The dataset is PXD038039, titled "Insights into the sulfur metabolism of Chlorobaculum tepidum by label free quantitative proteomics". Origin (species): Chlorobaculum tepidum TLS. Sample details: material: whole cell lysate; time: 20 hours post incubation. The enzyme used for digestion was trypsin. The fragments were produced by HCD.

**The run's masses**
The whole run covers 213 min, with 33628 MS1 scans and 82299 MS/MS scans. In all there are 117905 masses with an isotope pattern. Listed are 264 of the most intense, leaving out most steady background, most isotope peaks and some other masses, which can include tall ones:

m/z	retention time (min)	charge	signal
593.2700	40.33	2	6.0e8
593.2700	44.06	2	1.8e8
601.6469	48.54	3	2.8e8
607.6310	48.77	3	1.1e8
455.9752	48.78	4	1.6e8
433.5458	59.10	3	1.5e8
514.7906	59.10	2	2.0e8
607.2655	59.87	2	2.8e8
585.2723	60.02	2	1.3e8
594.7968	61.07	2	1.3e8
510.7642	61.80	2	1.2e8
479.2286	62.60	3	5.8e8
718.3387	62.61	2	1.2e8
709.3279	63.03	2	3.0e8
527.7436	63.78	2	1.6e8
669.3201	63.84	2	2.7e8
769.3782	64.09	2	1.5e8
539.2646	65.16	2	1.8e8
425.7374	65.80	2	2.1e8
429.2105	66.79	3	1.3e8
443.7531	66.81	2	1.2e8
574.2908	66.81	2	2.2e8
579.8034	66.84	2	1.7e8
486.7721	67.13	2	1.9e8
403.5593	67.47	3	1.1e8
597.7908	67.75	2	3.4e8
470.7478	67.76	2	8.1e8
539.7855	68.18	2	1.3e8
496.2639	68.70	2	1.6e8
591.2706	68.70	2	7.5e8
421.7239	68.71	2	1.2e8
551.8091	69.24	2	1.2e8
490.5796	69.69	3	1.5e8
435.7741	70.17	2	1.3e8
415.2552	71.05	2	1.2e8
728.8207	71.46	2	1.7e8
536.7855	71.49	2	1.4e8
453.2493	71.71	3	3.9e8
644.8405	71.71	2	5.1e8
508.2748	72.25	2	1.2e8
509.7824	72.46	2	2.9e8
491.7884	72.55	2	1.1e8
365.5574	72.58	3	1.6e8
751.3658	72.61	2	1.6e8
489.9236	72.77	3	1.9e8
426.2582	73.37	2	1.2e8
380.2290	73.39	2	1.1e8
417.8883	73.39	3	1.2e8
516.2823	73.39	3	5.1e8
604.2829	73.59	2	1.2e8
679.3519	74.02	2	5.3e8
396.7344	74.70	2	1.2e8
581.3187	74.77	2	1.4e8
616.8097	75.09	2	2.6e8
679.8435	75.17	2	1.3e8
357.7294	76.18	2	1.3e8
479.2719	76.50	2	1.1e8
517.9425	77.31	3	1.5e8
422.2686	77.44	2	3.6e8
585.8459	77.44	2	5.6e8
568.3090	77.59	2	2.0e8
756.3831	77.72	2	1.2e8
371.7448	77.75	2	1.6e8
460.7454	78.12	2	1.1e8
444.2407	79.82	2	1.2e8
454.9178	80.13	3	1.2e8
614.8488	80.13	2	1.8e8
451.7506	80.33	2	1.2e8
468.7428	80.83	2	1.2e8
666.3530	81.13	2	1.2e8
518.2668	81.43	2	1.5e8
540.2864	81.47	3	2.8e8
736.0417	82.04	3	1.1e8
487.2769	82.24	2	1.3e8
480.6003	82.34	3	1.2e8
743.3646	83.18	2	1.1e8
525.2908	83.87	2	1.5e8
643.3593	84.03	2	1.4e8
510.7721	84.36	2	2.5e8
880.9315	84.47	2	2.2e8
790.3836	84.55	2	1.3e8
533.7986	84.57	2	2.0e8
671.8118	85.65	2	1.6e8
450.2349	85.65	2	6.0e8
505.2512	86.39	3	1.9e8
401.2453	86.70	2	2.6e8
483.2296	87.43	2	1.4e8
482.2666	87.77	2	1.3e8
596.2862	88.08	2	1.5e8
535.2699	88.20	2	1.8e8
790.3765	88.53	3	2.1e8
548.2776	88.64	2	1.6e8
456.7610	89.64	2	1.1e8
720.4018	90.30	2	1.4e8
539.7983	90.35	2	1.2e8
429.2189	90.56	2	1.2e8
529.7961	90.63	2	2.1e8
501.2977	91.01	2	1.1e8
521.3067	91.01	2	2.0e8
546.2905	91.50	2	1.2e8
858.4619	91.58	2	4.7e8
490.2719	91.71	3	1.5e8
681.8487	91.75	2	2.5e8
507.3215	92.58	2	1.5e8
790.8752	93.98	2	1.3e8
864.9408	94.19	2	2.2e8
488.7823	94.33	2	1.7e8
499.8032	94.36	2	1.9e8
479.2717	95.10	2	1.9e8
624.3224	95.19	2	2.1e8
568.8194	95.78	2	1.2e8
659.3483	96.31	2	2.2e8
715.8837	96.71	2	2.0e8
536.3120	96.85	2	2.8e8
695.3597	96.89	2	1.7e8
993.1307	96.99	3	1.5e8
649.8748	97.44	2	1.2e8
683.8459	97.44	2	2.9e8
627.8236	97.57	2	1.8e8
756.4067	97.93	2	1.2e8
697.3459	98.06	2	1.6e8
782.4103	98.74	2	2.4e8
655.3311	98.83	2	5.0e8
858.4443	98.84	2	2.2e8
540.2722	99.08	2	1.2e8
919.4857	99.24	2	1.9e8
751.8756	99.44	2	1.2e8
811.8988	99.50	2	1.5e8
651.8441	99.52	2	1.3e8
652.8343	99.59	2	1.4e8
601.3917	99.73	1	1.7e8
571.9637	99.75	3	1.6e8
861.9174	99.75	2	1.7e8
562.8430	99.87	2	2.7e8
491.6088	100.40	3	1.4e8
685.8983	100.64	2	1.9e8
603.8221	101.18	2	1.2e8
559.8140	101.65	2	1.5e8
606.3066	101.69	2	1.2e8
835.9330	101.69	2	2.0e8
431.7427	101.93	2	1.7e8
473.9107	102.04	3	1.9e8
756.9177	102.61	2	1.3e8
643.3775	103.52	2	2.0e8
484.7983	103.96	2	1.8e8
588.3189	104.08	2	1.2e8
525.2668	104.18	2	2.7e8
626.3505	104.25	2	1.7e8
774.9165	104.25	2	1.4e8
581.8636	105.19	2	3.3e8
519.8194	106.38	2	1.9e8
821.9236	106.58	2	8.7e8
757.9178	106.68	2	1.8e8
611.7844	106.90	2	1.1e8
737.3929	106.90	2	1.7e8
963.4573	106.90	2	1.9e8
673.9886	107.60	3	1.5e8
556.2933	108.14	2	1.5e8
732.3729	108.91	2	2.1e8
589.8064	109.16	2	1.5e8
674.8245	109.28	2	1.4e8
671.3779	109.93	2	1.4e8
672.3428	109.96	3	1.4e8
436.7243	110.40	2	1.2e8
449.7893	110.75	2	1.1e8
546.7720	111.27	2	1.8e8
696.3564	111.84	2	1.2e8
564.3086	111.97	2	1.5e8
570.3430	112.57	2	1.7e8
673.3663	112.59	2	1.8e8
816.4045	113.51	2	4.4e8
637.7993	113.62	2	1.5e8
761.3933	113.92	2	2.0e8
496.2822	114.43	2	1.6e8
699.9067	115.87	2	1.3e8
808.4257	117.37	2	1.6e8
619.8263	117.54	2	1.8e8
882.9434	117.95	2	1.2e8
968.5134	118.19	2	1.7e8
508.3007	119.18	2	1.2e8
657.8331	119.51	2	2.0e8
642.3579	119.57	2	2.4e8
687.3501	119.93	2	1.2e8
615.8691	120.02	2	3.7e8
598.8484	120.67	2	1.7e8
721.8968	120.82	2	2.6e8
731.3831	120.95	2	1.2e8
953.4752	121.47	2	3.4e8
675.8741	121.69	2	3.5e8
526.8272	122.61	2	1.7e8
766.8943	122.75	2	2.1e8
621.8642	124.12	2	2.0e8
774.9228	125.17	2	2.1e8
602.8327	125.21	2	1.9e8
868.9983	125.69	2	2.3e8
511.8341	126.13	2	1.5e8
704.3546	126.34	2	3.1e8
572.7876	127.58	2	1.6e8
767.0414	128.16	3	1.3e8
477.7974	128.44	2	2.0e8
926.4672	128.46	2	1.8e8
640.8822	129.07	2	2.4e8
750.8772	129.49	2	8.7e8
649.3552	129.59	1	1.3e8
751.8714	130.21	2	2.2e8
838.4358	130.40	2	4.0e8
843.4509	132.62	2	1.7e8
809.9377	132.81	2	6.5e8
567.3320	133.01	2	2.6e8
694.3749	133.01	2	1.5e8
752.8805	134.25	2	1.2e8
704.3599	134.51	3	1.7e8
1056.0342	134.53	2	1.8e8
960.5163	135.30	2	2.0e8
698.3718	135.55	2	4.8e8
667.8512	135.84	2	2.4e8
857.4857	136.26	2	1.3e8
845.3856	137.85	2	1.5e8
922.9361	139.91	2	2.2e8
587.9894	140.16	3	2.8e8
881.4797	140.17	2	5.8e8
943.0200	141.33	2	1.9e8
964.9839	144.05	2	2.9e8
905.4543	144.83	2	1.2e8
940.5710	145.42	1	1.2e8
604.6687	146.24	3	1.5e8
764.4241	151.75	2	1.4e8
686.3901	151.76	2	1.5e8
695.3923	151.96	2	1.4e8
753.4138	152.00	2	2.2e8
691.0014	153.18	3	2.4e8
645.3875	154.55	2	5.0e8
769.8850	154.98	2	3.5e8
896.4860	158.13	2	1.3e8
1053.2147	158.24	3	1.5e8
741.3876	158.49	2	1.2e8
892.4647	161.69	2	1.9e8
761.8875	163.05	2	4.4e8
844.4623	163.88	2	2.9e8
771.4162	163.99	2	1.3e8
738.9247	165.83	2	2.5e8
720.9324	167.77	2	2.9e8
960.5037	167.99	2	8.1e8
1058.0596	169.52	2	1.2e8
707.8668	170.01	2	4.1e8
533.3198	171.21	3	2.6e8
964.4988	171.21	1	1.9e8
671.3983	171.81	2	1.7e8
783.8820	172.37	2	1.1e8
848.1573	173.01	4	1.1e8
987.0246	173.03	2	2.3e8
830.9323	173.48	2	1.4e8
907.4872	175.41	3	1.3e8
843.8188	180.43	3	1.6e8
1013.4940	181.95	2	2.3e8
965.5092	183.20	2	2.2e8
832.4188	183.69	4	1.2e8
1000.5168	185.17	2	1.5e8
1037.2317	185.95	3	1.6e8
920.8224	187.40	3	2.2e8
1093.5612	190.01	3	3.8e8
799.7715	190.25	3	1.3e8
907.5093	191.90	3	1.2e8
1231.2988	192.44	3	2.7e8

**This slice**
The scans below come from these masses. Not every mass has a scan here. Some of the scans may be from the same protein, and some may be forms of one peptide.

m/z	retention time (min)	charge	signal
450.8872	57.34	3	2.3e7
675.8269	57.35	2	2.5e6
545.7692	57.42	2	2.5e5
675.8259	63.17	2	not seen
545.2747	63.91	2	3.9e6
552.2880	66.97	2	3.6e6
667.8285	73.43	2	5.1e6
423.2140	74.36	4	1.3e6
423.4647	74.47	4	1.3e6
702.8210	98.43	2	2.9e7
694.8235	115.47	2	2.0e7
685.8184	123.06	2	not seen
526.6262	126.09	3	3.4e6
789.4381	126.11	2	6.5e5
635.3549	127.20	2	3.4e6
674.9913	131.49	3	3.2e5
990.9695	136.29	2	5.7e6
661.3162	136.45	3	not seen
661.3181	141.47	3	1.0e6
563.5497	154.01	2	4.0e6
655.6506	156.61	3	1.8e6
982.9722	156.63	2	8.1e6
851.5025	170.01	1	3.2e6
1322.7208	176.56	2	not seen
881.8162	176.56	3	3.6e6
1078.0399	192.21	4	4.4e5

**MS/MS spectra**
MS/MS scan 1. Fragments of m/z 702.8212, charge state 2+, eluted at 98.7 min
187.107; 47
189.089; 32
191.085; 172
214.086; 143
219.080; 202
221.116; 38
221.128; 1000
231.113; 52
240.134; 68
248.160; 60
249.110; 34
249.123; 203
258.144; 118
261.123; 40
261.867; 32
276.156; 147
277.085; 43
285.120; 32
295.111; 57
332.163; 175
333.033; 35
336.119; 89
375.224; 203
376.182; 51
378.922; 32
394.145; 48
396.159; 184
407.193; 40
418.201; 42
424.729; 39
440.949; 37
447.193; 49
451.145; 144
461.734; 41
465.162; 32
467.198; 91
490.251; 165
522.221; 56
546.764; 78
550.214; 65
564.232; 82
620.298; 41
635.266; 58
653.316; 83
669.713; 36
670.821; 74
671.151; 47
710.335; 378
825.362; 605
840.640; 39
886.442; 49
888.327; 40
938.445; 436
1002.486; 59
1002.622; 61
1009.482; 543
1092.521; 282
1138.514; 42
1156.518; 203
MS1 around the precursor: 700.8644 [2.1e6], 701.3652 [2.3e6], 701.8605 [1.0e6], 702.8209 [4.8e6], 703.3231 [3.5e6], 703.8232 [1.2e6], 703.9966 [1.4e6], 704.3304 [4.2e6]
Best match: TFM[Oxidation]ALDGYDVEK (prob. 0.99)
Protein: DsrF protein (dsrF, Q8KE36)
Peak identities: 191.085 is internal M[Oxidation]A-28, 219.080 is internal M[Oxidation]A, 221.128 is a2, 231.113 is b2-18, 249.123 is b2, 258.144 is y2-18, 276.156 is y2, 295.111 is internal FM[Oxidation], 332.163 is b3-64, 336.119 is internal DGY, 375.224 is y3, 396.159 is b3, 447.193 is internal M[Oxidation]ALD, 451.145 is internal DGYD, 467.198 is b4, 490.251 is y4, 653.316 is y5, 670.821 is prec-64^2+, 710.335 is y6, 825.362 is y7, 938.445 is y8, 1009.482 is y9, 1092.521 is y10-64, 1138.514 is y10-18, 1156.518 is y10

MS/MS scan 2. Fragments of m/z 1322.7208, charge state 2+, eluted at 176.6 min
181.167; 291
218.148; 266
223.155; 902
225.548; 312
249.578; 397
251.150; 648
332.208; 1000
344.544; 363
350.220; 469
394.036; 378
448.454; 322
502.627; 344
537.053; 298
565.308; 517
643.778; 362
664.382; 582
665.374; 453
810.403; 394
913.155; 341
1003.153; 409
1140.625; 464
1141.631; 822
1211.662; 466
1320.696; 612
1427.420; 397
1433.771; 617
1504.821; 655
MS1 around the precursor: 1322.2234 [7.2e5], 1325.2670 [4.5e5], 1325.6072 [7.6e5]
Best match: HIVSQVAGDADILLAPDIEAGNILAK selected as M+1 (prob. 0.90)
Protein: Phosphate acetyl/butyryltransferase family protein (CT1085, Q8KDG5)
Peak identities: 218.148 is y2, 223.155 is a2, 251.150 is b2, 332.208 is b3-18, 350.220 is b3, 565.308 is b5, 664.382 is b6, 1140.625 is y11, 1141.631 is y11 13C, 1211.662 is y12

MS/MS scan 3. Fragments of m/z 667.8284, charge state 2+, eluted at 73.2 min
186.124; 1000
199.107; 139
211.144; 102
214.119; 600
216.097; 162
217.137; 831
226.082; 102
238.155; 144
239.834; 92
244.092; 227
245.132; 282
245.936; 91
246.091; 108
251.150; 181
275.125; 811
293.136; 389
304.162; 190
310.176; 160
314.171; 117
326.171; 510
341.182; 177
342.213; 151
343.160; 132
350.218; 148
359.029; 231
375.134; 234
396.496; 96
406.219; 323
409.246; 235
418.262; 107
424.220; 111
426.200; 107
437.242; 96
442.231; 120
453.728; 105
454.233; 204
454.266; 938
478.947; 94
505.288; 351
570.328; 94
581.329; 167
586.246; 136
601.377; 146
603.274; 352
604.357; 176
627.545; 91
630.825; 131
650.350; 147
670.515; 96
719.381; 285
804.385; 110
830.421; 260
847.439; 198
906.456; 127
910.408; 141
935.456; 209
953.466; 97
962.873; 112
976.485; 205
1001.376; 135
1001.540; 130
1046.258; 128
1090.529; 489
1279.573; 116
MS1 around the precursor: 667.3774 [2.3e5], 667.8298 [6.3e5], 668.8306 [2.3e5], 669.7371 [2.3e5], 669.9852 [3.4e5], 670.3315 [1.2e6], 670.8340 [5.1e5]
Best match: LMNEQDVVIHH (prob. 0.99)
Protein: DsrF protein (dsrF, Q8KE36)
Peak identities: 217.137 is a2, 245.132 is b2, 275.125 is y2-18, 293.136 is y2, 314.171 is internal DVV, 343.160 is internal QDV, 350.218 is internal VIH, 375.134 is internal MNE, 406.219 is y3, 442.231 is internal QDVV, 505.288 is y4, 604.357 is y5, 719.381 is y6, 830.421 is y7-17, 847.439 is y7, 976.485 is y8, 1090.529 is y9

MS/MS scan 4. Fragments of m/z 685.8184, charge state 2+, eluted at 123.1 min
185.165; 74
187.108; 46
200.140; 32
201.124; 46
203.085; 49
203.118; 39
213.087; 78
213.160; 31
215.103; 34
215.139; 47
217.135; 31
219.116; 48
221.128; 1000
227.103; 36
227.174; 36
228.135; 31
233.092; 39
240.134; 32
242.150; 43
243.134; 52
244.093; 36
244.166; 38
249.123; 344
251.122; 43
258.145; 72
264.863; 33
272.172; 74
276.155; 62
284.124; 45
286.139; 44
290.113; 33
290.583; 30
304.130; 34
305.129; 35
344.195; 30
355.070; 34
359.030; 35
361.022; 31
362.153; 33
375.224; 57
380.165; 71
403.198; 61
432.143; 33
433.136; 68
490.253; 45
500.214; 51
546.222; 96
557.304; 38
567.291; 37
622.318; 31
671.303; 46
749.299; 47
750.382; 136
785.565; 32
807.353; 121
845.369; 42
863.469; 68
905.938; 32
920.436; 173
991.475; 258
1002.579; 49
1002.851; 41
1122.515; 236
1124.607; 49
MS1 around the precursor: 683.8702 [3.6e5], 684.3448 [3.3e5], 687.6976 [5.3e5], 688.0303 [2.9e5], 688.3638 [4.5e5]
Compared with scan 1, this peptide measures about 34.01 Da lighter. Recurring here: that scan's b2, y2, y3 and y4. Moved by the same mass: scan 1's y10 to 1122.515.
Best match: TFMALD[Dehydrated]GYDVEK (prob. 0.80); or something unlisted (prob. 0.20)
Protein: DsrF protein (dsrF, Q8KE36), if the peptide is right
Peak identities: 187.108 is internal DV-28, 203.085 is internal MA, 215.103 is internal DV, 221.128 is a2, 249.123 is b2, 258.145 is y2-18, 276.155 is y2, 362.153 is b3-18, 375.224 is y3, 380.165 is b3, 433.136 is internal D[Dehydrated]GYD, 490.253 is y4, 807.353 is y7, 920.436 is y8, 991.475 is y9, 1122.515 is y10

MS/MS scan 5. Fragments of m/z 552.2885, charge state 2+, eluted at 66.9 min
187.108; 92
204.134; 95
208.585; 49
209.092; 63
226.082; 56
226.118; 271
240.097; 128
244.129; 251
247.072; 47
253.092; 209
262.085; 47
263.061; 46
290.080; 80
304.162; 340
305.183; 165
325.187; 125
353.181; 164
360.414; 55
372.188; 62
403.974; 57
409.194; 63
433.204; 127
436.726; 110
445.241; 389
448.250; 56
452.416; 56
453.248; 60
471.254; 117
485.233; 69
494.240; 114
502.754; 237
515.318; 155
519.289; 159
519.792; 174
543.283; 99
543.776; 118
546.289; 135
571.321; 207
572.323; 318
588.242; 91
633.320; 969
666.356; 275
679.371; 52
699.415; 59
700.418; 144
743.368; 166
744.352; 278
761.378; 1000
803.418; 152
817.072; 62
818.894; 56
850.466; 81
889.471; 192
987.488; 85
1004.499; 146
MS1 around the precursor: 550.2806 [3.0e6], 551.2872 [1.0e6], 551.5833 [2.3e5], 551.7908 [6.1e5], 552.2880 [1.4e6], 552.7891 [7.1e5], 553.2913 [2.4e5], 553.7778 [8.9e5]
Best match: VDKQSLEER (prob. 0.99)
Protein: DsrF protein (dsrF, Q8KE36)
Peak identities: 187.108 is a2, 244.129 is internal DK, 304.162 is y2, 325.187 is b3-18, 372.188 is y6-18^2+, 433.204 is y3, 436.726 is y7-17^2+, 445.241 is y7^2+, 453.248 is b4-18, 471.254 is b4, 494.240 is y8-17^2+, 502.754 is y8^2+, 543.283 is prec-18^2+, 543.776 is prec-17^2+, 546.289 is y4, 633.320 is y5, 743.368 is y6-18, 744.352 is y6-17, 761.378 is y6, 889.471 is y7, 1004.499 is y8

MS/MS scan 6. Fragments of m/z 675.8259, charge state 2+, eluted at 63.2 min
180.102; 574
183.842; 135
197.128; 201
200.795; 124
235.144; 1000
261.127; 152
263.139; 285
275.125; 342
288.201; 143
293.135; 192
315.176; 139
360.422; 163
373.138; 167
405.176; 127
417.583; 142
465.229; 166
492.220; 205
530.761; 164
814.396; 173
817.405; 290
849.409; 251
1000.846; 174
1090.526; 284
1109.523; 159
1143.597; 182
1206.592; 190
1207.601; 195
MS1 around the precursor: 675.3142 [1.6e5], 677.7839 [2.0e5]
Against scan 3, the neutral mass is about 16.00 Da heavier. The peaks in common include that scan's y2 and y9. Shifted by that mass: that scan's b2 to 261.127.
Best match: LM[Oxidation]NEQDVVIHH (prob. 0.60); or something unlisted (prob. 0.40)
Protein: DsrF protein (dsrF, Q8KE36), if the peptide is right
Peak identities: 197.128 is b2-64, 261.127 is b2, 275.125 is y2-18, 293.135 is y2, 1090.526 is y9

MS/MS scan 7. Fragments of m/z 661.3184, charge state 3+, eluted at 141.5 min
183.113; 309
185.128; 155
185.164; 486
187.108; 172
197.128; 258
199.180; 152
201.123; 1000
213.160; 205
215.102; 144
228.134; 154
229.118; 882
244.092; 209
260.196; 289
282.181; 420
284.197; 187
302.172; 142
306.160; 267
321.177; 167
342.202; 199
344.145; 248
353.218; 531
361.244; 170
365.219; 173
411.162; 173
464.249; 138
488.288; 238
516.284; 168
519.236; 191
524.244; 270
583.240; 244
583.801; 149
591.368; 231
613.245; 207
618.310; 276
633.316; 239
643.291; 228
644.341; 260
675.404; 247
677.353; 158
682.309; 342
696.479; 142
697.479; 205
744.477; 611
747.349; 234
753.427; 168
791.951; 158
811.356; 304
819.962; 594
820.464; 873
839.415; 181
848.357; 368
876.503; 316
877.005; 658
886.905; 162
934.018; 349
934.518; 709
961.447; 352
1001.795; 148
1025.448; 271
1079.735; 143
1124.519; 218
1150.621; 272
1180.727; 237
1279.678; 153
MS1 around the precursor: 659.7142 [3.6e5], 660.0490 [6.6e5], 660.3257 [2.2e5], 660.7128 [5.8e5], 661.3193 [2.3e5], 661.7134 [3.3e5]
Best match: GLTEDDLLVDVEVM[Oxidation]DSSK selected as M+1 (prob. 0.85); or something unlisted (prob. 0.15)
Protein: DsrF protein (dsrF, Q8KE36)
Peak identities: 321.177 is y3, 583.240 is y5, 613.245 is b6-18, 618.310 is y6-64, 682.309 is y6, 747.349 is y7-64, 811.356 is y7, 839.415 is b8-18, 961.447 is y9-64, 1025.448 is y9, 1124.519 is y10

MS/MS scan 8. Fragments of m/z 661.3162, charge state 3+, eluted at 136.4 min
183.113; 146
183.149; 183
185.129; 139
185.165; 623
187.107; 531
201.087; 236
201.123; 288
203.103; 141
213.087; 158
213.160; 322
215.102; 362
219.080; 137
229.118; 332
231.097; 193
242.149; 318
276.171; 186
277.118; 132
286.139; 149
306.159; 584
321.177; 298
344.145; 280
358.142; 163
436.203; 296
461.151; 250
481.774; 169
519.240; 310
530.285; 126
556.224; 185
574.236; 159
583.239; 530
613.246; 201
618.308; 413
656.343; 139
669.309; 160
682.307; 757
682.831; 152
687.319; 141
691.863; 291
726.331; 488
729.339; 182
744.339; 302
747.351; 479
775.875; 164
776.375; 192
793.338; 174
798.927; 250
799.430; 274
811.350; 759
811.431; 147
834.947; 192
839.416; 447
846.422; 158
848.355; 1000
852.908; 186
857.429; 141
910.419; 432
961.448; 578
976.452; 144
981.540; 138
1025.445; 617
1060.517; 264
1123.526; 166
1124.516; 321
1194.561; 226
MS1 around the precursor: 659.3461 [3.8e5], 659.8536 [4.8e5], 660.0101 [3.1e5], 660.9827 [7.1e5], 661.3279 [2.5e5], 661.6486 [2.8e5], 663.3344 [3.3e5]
Best match: GLTEDDLLVDVEVM[Oxidation]DSSK selected as M+1 (prob. 0.99)
Protein: DsrF protein (dsrF, Q8KE36)
Peak identities: 321.177 is y3, 344.145 is internal DDL, 436.203 is y4, 461.151 is internal TEDD, 519.240 is y5-64, 583.239 is y5, 613.246 is b6-18, 618.308 is y6-64, 682.307 is y6, 726.331 is b7-18, 744.339 is b7, 747.351 is y7-64, 793.338 is y7-18, 811.350 is y7, 839.416 is b8-18, 846.422 is y8-64, 857.429 is b8, 910.419 is y8, 961.448 is y9-64, 1025.445 is y9, 1060.517 is y10-64, 1124.516 is y10

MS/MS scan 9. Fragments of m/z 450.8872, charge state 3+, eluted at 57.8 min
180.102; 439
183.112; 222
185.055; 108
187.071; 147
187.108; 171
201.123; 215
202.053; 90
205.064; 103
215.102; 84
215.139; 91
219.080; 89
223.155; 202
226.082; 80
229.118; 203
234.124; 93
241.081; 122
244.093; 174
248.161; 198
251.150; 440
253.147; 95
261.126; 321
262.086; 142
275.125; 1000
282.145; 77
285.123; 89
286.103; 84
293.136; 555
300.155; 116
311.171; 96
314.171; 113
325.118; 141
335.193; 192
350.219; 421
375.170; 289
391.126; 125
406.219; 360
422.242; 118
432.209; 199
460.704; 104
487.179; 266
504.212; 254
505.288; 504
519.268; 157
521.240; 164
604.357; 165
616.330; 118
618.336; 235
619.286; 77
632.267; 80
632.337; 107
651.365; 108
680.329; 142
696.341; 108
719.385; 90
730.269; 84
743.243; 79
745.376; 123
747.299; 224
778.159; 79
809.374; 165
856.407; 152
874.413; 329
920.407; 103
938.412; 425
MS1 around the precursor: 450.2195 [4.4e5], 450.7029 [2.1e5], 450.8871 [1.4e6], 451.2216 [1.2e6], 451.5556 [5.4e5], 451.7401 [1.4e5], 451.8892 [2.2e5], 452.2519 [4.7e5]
Compared with scan 3, this peptide measures about 16.00 Da heavier. Shared peaks include that scan's y2, y3, y4, y5 and y6. Moved by the same mass: scan 3's b2 to 261.126.
Best match: LM[Oxidation]NEQDVVIHH (prob. 0.99)
Protein: DsrF protein (dsrF, Q8KE36)
Peak identities: 253.147 is y4^2+, 261.126 is b2, 275.125 is y2-18, 293.136 is y2, 311.171 is b3-64, 314.171 is internal DVV, 350.219 is internal VIH, 375.170 is b3, 391.126 is internal M[Oxidation]NE, 406.219 is y3, 487.179 is internal NEQD, 504.212 is b4, 505.288 is y4, 604.357 is y5, 619.286 is y10^2+, 632.267 is b5, 719.385 is y6, 730.269 is b6-17, 747.299 is b6

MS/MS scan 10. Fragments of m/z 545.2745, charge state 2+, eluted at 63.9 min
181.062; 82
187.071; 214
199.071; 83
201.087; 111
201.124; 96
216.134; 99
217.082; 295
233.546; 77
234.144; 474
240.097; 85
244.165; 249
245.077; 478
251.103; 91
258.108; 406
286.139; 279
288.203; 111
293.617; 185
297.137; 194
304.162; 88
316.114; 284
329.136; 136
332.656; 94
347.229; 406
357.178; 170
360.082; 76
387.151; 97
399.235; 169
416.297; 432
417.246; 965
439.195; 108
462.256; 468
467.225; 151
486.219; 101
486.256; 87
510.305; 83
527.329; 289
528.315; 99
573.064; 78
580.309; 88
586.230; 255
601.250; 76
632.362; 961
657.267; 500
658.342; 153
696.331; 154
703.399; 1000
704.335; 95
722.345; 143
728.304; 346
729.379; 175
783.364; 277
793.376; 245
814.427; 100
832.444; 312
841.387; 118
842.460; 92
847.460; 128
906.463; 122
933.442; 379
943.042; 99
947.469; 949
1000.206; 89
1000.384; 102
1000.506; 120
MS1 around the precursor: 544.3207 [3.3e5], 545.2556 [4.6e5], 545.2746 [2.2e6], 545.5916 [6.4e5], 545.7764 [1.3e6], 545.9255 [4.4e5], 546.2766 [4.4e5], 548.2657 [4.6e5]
Best match: AADEAGIDLSK (prob. 0.99)
Protein: Phosphate acetyl/butyryltransferase family protein (CT1085, Q8KDG5)
Peak identities: 216.134 is y2-18, 234.144 is y2, 240.097 is b3-18, 258.108 is b3, 286.139 is internal GID, 316.114 is internal ADE, 347.229 is y3, 357.178 is internal AGID, 387.151 is b4, 462.256 is y4, 632.362 is y6, 703.399 is y7, 814.427 is y8-18, 832.444 is y8, 947.469 is y9
Probably mixed in: THEAM[Oxidation]AALAETM[Oxidation]TPK, charge 3, m/z 545.26; its peaks: 244.165 is y2, 439.195 is b4, 586.230 is b5, 657.267 is b6, 728.304 is b7, 793.376 is y7, 841.387 is b8, 906.463 is y8

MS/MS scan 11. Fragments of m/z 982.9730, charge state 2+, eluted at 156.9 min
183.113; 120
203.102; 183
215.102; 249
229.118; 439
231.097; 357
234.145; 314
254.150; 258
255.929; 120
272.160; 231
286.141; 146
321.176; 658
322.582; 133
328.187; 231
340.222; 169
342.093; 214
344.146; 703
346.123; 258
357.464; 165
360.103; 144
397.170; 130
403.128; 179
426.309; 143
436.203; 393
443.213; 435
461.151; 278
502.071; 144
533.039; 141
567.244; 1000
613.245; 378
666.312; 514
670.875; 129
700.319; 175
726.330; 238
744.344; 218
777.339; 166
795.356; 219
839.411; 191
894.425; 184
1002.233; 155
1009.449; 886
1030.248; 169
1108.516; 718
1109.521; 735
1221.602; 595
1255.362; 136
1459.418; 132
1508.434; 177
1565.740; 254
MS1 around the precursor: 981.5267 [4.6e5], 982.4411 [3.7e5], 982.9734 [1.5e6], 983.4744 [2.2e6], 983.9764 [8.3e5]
Best match: GLTEDDLLVDVEVMDSSK (prob. 0.99)
Protein: DsrF protein (dsrF, Q8KE36)
Peak identities: 203.102 is internal TE-28, 215.102 is internal VD, 229.118 is internal DL, 231.097 is internal TE, 234.145 is y2, 254.150 is b3-18, 272.160 is b3, 321.176 is y3, 328.187 is internal LVD, 342.093 is internal EDD-18, 344.146 is internal DDL, 346.123 is internal TED, 360.103 is internal EDD, 436.203 is y4, 443.213 is internal VDVE, 461.151 is internal TEDD, 567.244 is y5, 613.245 is b6-18, 666.312 is y6, 726.330 is b7-18, 744.344 is b7, 777.339 is y7-18, 795.356 is y7, 839.411 is b8-18, 894.425 is y8, 1009.449 is y9, 1108.516 is y10, 1109.521 is y10 13C, 1221.602 is y11

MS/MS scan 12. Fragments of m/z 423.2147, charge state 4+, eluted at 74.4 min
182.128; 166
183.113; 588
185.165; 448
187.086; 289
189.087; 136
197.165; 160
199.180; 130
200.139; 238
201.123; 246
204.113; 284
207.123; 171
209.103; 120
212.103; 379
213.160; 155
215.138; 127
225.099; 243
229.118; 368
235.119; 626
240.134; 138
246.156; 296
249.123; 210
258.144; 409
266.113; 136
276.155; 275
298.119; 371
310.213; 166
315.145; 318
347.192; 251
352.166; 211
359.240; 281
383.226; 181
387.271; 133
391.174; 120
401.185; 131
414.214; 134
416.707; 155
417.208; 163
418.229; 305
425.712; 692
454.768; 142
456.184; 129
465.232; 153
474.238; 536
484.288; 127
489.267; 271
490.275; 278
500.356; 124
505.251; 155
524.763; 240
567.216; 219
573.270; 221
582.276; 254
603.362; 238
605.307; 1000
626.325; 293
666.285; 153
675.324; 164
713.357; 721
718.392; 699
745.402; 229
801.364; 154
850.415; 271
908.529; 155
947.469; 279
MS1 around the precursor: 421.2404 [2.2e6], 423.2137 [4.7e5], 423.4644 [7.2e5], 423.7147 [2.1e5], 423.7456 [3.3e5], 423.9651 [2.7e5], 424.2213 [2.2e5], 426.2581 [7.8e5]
Best match: WQVIDTPHSHAAAEK (prob. 0.99)
Protein: Phosphate acetyl/butyryltransferase family protein (CT1085, Q8KDG5)
Peak identities: 258.144 is y2-18, 276.155 is y2, 298.119 is b2-17, 315.145 is b2, 347.192 is y3, 414.214 is b3, 416.707 is y8-18^2+, 417.208 is y8-18^2+ 13C, 418.229 is y4, 425.712 is y8^2+, 465.232 is y9-18^2+, 474.238 is y9^2+, 489.267 is y5, 524.763 is y10^2+, 573.270 is y11-18^2+, 582.276 is y11^2+, 626.325 is y6, 713.357 is y7, 850.415 is y8, 947.469 is y9

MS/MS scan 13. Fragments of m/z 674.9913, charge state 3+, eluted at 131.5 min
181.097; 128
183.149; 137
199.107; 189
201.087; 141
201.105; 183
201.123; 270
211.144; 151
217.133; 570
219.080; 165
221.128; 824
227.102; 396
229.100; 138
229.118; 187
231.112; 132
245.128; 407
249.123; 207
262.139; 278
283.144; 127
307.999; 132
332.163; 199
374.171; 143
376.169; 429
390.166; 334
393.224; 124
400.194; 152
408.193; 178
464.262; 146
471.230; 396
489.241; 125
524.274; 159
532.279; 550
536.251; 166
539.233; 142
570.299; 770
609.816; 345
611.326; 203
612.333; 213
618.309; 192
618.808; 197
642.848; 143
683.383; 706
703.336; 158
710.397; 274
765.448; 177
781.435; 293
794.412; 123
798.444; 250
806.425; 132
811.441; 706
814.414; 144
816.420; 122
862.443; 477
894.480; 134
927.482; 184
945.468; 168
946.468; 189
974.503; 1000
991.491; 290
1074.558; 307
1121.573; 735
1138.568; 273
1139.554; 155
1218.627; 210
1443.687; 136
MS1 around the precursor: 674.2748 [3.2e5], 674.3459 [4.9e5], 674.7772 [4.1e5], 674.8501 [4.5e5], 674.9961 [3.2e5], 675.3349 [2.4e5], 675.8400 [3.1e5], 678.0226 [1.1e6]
Against scan 1, this peptide measures about 618.32 Da heavier. The peaks in common include that scan's b2. Shifted by that mass: that scan's y2 to 894.480 (y7 here), y7 to 1443.687 (y12 here).
Best match: TFM[Oxidation]ALDGYDVEKLYVDK (prob. 0.90)
Protein: DsrF protein (dsrF, Q8KE36)
Peak identities: 221.128 is a2, 231.112 is b2-18, 249.123 is b2, 262.139 is y2, 332.163 is b3-64, 524.274 is y4, 765.448 is y6, 814.414 is y14^2+, 894.480 is y7, 1443.687 is y12

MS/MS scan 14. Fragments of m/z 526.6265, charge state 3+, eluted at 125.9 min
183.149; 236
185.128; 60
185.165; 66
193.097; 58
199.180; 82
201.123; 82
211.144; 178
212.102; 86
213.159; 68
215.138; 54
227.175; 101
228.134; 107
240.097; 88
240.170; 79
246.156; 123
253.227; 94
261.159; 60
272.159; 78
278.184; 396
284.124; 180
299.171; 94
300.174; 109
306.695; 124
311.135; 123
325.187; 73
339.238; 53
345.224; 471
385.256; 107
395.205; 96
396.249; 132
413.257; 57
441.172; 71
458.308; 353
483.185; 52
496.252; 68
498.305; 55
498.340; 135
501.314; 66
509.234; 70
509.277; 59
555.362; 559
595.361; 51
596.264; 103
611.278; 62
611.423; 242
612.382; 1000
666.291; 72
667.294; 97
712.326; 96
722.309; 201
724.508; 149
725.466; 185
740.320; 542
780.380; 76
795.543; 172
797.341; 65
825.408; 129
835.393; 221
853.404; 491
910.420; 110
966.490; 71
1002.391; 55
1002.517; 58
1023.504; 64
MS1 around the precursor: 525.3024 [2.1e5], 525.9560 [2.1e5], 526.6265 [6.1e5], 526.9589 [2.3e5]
Best match: GSLHTDELLGPIVAR (prob. 0.99)
Protein: Phosphate acetyl/butyryltransferase family protein (CT1085, Q8KDG5)
Peak identities: 183.149 is internal PI-28, 185.165 is internal IV-28, 199.180 is internal LL-28, 201.123 is internal SL, 211.144 is internal PI, 213.159 is internal IV, 227.175 is internal LL, 246.156 is y2, 278.184 is y5^2+, 306.695 is y6^2+, 345.224 is y3, 395.205 is b4, 458.308 is y4, 483.185 is internal HTDE, 496.252 is b5, 555.362 is y5, 595.361 is y6-17, 611.278 is b6, 612.382 is y6, 712.326 is a7, 722.309 is b7-18, 725.466 is y7, 740.320 is b7, 825.408 is a8, 835.393 is b8-18, 853.404 is b8, 966.490 is b9, 1023.504 is b10

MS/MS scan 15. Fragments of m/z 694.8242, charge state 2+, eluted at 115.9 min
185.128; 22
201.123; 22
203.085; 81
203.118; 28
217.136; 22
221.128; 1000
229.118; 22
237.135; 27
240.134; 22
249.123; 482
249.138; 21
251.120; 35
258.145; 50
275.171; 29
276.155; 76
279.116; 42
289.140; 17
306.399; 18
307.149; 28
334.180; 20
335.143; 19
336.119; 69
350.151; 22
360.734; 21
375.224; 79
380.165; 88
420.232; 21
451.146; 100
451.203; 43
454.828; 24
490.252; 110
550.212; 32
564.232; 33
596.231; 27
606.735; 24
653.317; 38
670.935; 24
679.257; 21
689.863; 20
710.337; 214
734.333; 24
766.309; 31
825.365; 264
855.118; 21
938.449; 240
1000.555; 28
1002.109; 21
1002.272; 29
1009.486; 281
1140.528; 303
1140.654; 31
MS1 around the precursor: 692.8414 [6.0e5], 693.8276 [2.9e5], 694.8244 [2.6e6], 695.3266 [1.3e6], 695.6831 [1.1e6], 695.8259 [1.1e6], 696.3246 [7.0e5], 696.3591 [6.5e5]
Compared with scan 1, this peptide measures about 15.99 Da lighter. The peaks in common include that scan's y2, y3, y4, y5, y6, y7, y8 and y9. Shifted by that mass: scan 1's b3 to 380.165, b4 to 451.203, y10 to 1140.528.
Best match: TFMALDGYDVEK (prob. 0.99)
Protein: DsrF protein (dsrF, Q8KE36)
Peak identities: 185.128 is internal AL, 201.123 is internal LD-28, 203.085 is internal MA, 221.128 is a2, 229.118 is internal LD, 249.123 is b2, 251.120 is internal FM-28, 258.145 is y2-18, 276.155 is y2, 279.116 is internal FM, 336.119 is internal DGY, 350.151 is internal FMA, 375.224 is y3, 380.165 is b3, 451.146 is internal DGYD, 451.203 is b4, 490.252 is y4, 653.317 is y5, 710.337 is y6, 825.365 is y7, 938.449 is y8, 1009.486 is y9, 1140.528 is y10

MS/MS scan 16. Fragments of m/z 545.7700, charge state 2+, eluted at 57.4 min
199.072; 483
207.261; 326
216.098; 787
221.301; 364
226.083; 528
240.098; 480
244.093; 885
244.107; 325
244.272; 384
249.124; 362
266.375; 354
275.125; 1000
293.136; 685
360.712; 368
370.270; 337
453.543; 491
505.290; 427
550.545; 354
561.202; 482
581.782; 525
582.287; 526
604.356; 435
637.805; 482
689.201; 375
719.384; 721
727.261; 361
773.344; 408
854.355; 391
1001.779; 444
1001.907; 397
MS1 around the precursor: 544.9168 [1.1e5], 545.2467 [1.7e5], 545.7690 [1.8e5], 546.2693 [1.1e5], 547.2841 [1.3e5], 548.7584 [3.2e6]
Against scan 3, this peptide measures about 244.12 Da lighter. The peaks in common include scan 3's y2, y4, y5 and y6.
Best match: NEQDVVIHH (prob. 0.99)
Protein: DsrF protein (dsrF, Q8KE36)
Peak identities: 216.098 is a2, 226.083 is b2-18, 244.093 is b2, 275.125 is y2-18, 293.136 is y2, 505.290 is y4, 604.356 is y5, 719.384 is y6

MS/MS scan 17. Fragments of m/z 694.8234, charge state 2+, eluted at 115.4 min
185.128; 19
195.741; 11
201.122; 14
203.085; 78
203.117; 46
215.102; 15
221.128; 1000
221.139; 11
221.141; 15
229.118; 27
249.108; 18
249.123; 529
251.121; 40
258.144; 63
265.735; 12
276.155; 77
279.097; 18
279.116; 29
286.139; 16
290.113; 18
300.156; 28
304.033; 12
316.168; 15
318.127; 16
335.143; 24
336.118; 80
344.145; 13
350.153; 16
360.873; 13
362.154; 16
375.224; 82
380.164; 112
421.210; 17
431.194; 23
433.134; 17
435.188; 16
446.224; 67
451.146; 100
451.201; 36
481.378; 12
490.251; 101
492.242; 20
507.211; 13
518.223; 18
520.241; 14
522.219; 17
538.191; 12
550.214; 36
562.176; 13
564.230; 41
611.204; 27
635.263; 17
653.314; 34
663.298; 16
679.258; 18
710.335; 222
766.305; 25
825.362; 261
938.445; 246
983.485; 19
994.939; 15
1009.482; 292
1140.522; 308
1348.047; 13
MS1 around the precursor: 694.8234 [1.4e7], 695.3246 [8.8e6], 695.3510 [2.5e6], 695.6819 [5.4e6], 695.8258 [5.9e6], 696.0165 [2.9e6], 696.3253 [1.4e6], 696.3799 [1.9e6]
The same precursor as scan 15. Recurring here: that scan's y3, y4, y5, y6, y7, y8, y9 and y10.
Best match: TFMALDGYDVEK (prob. 0.99)
Protein: DsrF protein (dsrF, Q8KE36)
Peak identities: 185.128 is internal AL, 201.122 is internal LD-28, 203.085 is internal MA, 215.102 is internal DV, 221.128 is a2, 229.118 is internal LD, 249.123 is b2, 251.121 is internal FM-28, 258.144 is y2-18, 276.155 is y2, 279.097 is internal YD, 279.116 is internal FM, 286.139 is internal LDG, 300.156 is internal ALD, 316.168 is internal MAL, 336.118 is internal DGY, 344.145 is internal DVE, 350.153 is internal FMA, 362.154 is b3-18, 375.224 is y3, 380.164 is b3, 431.194 is internal MALD, 435.188 is internal GYDV, 451.146 is internal DGYD, 451.201 is b4, 490.251 is y4, 507.211 is internal YDVE, 653.314 is y5, 710.335 is y6, 825.362 is y7, 938.445 is y8, 1009.482 is y9, 1140.522 is y10

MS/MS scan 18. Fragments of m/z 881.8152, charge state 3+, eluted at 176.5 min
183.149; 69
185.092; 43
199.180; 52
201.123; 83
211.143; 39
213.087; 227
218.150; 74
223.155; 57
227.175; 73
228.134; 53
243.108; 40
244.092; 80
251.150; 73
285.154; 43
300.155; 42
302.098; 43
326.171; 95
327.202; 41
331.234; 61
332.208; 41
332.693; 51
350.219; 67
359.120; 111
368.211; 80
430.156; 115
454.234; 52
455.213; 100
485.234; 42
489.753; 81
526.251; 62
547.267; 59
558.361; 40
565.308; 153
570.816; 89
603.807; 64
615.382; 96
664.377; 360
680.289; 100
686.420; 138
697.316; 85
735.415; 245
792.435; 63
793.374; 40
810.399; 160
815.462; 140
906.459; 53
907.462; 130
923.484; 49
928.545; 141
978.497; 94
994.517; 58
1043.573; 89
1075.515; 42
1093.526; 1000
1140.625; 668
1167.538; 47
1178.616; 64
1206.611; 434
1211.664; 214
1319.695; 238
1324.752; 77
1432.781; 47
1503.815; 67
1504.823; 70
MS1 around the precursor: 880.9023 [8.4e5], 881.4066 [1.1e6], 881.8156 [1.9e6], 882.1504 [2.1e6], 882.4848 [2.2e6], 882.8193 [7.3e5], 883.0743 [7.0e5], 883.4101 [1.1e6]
Best match: HIVSQVAGDADILLAPDIEAGNILAK (prob. 0.99)
Protein: Phosphate acetyl/butyryltransferase family protein (CT1085, Q8KDG5)
Peak identities: 185.092 is internal PD-28, 199.180 is internal IL-28, 201.123 is y2-17, 213.087 is internal PD, 218.150 is y2, 223.155 is a2, 227.175 is internal IL, 228.134 is internal QV, 243.108 is internal AGN, 244.092 is internal AGD, 251.150 is b2, 285.154 is internal GNI, 300.155 is internal ADI, 302.098 is internal DAD, 326.171 is internal PDI, 331.234 is y3, 332.208 is b3-18, 332.693 is b6^2+, 350.219 is b3, 359.120 is internal GDAD, 368.211 is b7^2+, 454.234 is b9^2+, 455.213 is internal PDIE, 489.753 is b10^2+, 526.251 is internal PDIEA, 547.267 is b11^2+, 558.361 is y5, 565.308 is b5, 570.816 is y11^2+, 603.807 is b12^2+, 615.382 is y6, 664.377 is b6, 686.420 is y7, 735.415 is b7, 792.435 is b8, 815.462 is y8, 907.462 is b9, 928.545 is y9, 978.497 is b10, 1043.573 is y10, 1075.515 is b11-18, 1093.526 is b11, 1140.625 is y11, 1178.616 is a12, 1206.611 is b12, 1211.664 is y12, 1319.695 is b13, 1324.752 is y13, 1432.781 is b14, 1503.815 is b15, 1504.823 is b15 13C

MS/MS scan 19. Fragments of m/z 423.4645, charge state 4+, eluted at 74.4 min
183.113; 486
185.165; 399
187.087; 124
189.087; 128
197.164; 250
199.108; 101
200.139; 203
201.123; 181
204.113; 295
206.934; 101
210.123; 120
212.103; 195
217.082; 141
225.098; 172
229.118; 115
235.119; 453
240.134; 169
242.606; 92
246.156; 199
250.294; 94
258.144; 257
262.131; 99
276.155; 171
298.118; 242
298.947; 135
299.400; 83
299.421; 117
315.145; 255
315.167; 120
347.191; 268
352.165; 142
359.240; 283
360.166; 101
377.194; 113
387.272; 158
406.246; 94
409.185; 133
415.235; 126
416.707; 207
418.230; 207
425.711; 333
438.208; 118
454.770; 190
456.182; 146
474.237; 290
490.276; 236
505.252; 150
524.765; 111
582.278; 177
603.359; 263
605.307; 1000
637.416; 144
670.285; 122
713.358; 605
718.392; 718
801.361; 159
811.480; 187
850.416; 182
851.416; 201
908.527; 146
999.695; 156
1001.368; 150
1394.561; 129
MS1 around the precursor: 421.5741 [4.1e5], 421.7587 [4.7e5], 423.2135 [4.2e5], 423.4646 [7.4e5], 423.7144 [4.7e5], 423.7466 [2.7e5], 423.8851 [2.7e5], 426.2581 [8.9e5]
Best match: WQVIDTPHSHAAAEK selected as M+1 (prob. 0.99)
Protein: Phosphate acetyl/butyryltransferase family protein (CT1085, Q8KDG5)
Peak identities: 258.144 is y2-18, 276.155 is y2, 298.118 is b2-17, 315.145 is b2, 347.191 is y3, 416.707 is y8-18^2+, 418.230 is y4, 425.711 is y8^2+, 474.237 is y9^2+, 524.765 is y10^2+, 582.278 is y11^2+, 713.358 is y7, 850.416 is y8, 851.416 is y8 13C

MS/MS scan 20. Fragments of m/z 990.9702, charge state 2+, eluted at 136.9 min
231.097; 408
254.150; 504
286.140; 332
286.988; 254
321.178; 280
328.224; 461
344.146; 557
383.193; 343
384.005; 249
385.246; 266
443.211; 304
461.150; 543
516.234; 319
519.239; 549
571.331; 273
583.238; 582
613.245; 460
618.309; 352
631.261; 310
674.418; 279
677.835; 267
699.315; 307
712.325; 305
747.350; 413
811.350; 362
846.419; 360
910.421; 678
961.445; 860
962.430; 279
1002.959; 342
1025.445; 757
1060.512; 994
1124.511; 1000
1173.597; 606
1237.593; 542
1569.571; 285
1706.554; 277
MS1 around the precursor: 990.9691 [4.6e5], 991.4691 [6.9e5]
Against scan 11, this peptide measures about 15.99 Da heavier. Shared peaks include that scan's y3. Shifted by that mass: that scan's y5 to 583.238, y7 to 811.350, y8 to 910.421, y9 to 1025.445, y10 to 1124.511.
Best match: GLTEDDLLVDVEVM[Oxidation]DSSK (prob. 0.99)
Protein: DsrF protein (dsrF, Q8KE36)
Peak identities: 254.150 is b3-18, 321.178 is y3, 344.146 is internal DDL, 383.193 is b4-18, 443.211 is internal VDVE, 461.150 is internal TEDD, 516.234 is b5, 519.239 is y5-64, 583.238 is y5, 613.245 is b6-18, 618.309 is y6-64, 631.261 is b6, 747.350 is y7-64, 811.350 is y7, 846.419 is y8-64, 910.421 is y8, 961.445 is y9-64, 1025.445 is y9, 1060.512 is y10-64, 1124.511 is y10, 1173.597 is y11-64, 1237.593 is y11

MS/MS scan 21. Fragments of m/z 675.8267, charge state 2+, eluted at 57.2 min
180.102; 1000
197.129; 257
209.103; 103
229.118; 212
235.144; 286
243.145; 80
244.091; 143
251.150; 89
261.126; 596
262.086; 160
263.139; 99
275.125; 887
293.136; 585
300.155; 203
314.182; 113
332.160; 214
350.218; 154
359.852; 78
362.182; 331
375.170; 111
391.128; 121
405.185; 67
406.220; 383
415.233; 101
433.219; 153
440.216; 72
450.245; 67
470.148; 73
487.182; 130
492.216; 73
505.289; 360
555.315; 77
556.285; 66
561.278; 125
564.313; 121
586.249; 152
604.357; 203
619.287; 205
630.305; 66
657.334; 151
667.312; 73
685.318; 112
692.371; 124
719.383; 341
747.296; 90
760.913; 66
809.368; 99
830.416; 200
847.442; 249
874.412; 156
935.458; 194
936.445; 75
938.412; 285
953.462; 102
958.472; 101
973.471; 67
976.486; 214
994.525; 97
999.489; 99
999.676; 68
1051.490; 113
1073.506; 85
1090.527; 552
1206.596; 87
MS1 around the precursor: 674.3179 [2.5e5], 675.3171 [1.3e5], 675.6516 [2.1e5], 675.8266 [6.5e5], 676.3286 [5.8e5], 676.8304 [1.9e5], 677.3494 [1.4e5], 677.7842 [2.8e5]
The same neutral mass as scan 9, in a different charge state. Recurring here: that scan's b3, b6, y2, y3, y4, y5, y6 and y10^2+.
Best match: LM[Oxidation]NEQDVVIHH (prob. 0.99)
Protein: DsrF protein (dsrF, Q8KE36)
Peak identities: 197.129 is b2-64, 261.126 is b2, 275.125 is y2-18, 293.136 is y2, 350.218 is internal VIH, 375.170 is b3, 391.128 is internal M[Oxidation]NE, 406.220 is y3, 440.216 is b4-64, 487.182 is b4-17, 505.289 is y4, 604.357 is y5, 619.287 is y10^2+, 667.312 is prec-17^2+, 719.383 is y6, 747.296 is b6, 830.416 is y7-17, 847.442 is y7, 958.472 is y8-18, 976.486 is y8, 994.525 is b9-64, 1073.506 is y9-17, 1090.527 is y9

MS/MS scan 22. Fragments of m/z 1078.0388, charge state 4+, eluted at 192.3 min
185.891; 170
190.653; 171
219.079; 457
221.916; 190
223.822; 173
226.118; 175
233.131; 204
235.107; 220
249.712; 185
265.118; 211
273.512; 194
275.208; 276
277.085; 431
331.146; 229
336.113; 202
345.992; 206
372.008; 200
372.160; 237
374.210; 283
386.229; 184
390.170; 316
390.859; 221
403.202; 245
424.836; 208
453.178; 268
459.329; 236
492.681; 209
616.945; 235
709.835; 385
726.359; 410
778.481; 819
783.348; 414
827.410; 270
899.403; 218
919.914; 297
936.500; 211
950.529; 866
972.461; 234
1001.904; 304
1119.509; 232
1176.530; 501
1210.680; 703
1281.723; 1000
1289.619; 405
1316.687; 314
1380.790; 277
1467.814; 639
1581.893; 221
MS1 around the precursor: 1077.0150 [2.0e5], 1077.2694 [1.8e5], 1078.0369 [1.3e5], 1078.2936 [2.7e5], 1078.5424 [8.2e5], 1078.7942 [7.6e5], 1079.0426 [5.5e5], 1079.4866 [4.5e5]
Best match: APHGSIYTYEGLEM[Oxidation]ILIM[Oxidation]AAYEQDLSVAFIGDGVYALKK (prob. 0.90)
Protein: DsrF protein (dsrF, Q8KE36)
Peak identities: 219.079 is internal M[Oxidation]A, 235.107 is internal AY, 265.118 is internal YT, 275.208 is y2, 277.085 is internal EM[Oxidation], 372.160 is internal LEM[Oxidation]-18, 374.210 is internal M[Oxidation]IL, 390.170 is internal LEM[Oxidation], 403.202 is internal IM[Oxidation]AA, 453.178 is internal M[Oxidation]AAY, 459.329 is y4, 709.835 is b13^2+, 726.359 is b7, 778.481 is y7, 783.348 is b14^2+, 827.410 is b8, 950.529 is y9, 972.461 is b9-18, 1119.509 is b10, 1176.530 is b11, 1210.680 is y11, 1281.723 is y12, 1289.619 is b12, 1380.790 is y13, 1467.814 is y14

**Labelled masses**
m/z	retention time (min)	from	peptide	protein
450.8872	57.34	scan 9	LM[Oxidation]NEQDVVIHH	dsrF
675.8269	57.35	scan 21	LM[Oxidation]NEQDVVIHH	dsrF
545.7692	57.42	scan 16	NEQDVVIHH	dsrF
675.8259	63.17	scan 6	LM[Oxidation]NEQDVVIHH (uncertain)	dsrF, if the peptide is right
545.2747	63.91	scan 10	AADEAGIDLSK	Phosphate acetyl/butyryltransferase family protein (Q8KDG5)
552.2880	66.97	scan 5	VDKQSLEER	dsrF
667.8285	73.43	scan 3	LMNEQDVVIHH	dsrF
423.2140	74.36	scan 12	WQVIDTPHSHAAAEK	Phosphate acetyl/butyryltransferase family protein (Q8KDG5)
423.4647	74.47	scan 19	WQVIDTPHSHAAAEK selected as M+1	Phosphate acetyl/butyryltransferase family protein (Q8KDG5)
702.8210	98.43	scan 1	TFM[Oxidation]ALDGYDVEK	dsrF
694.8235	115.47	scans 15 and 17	TFMALDGYDVEK	dsrF
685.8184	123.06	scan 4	TFMALD[Dehydrated]GYDVEK (uncertain)	dsrF, if the peptide is right
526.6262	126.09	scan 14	GSLHTDELLGPIVAR	Phosphate acetyl/butyryltransferase family protein (Q8KDG5)
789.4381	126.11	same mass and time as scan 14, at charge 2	GSLHTDELLGPIVAR	Phosphate acetyl/butyryltransferase family protein (Q8KDG5)
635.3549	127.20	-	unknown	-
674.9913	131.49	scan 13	TFM[Oxidation]ALDGYDVEKLYVDK	dsrF
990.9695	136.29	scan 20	GLTEDDLLVDVEVM[Oxidation]DSSK	dsrF
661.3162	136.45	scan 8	GLTEDDLLVDVEVM[Oxidation]DSSK selected as M+1	dsrF
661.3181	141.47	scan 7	GLTEDDLLVDVEVM[Oxidation]DSSK selected as M+1	dsrF
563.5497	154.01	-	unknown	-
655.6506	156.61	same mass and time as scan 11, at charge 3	GLTEDDLLVDVEVMDSSK	dsrF
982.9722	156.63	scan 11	GLTEDDLLVDVEVMDSSK	dsrF
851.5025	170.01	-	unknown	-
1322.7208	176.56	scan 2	HIVSQVAGDADILLAPDIEAGNILAK selected as M+1	Phosphate acetyl/butyryltransferase family protein (Q8KDG5)
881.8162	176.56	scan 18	HIVSQVAGDADILLAPDIEAGNILAK	Phosphate acetyl/butyryltransferase family protein (Q8KDG5)
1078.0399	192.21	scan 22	APHGSIYTYEGLEM[Oxidation]ILIM[Oxidation]AAYEQDLSVAFIGDGVYALKK	dsrF

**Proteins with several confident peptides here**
- Scans 1, 3, 5, 7, 8, 9, 11, 13, 15, 16, 17, 20, 21 and 22: 7 peptides of DsrF protein (dsrF, Q8KE36). These scans cover residues 17-55, 70-110 and 114-124 of its 124 residues. Scans 4 and 6 may belong here too.
- Scans 2, 10, 12, 14, 18 and 19: 4 peptides of Phosphate acetyl/butyryltransferase family protein (CT1085, Q8KDG5). These scans cover residues 81-106, 122-136 and 255-280 of its 333 residues.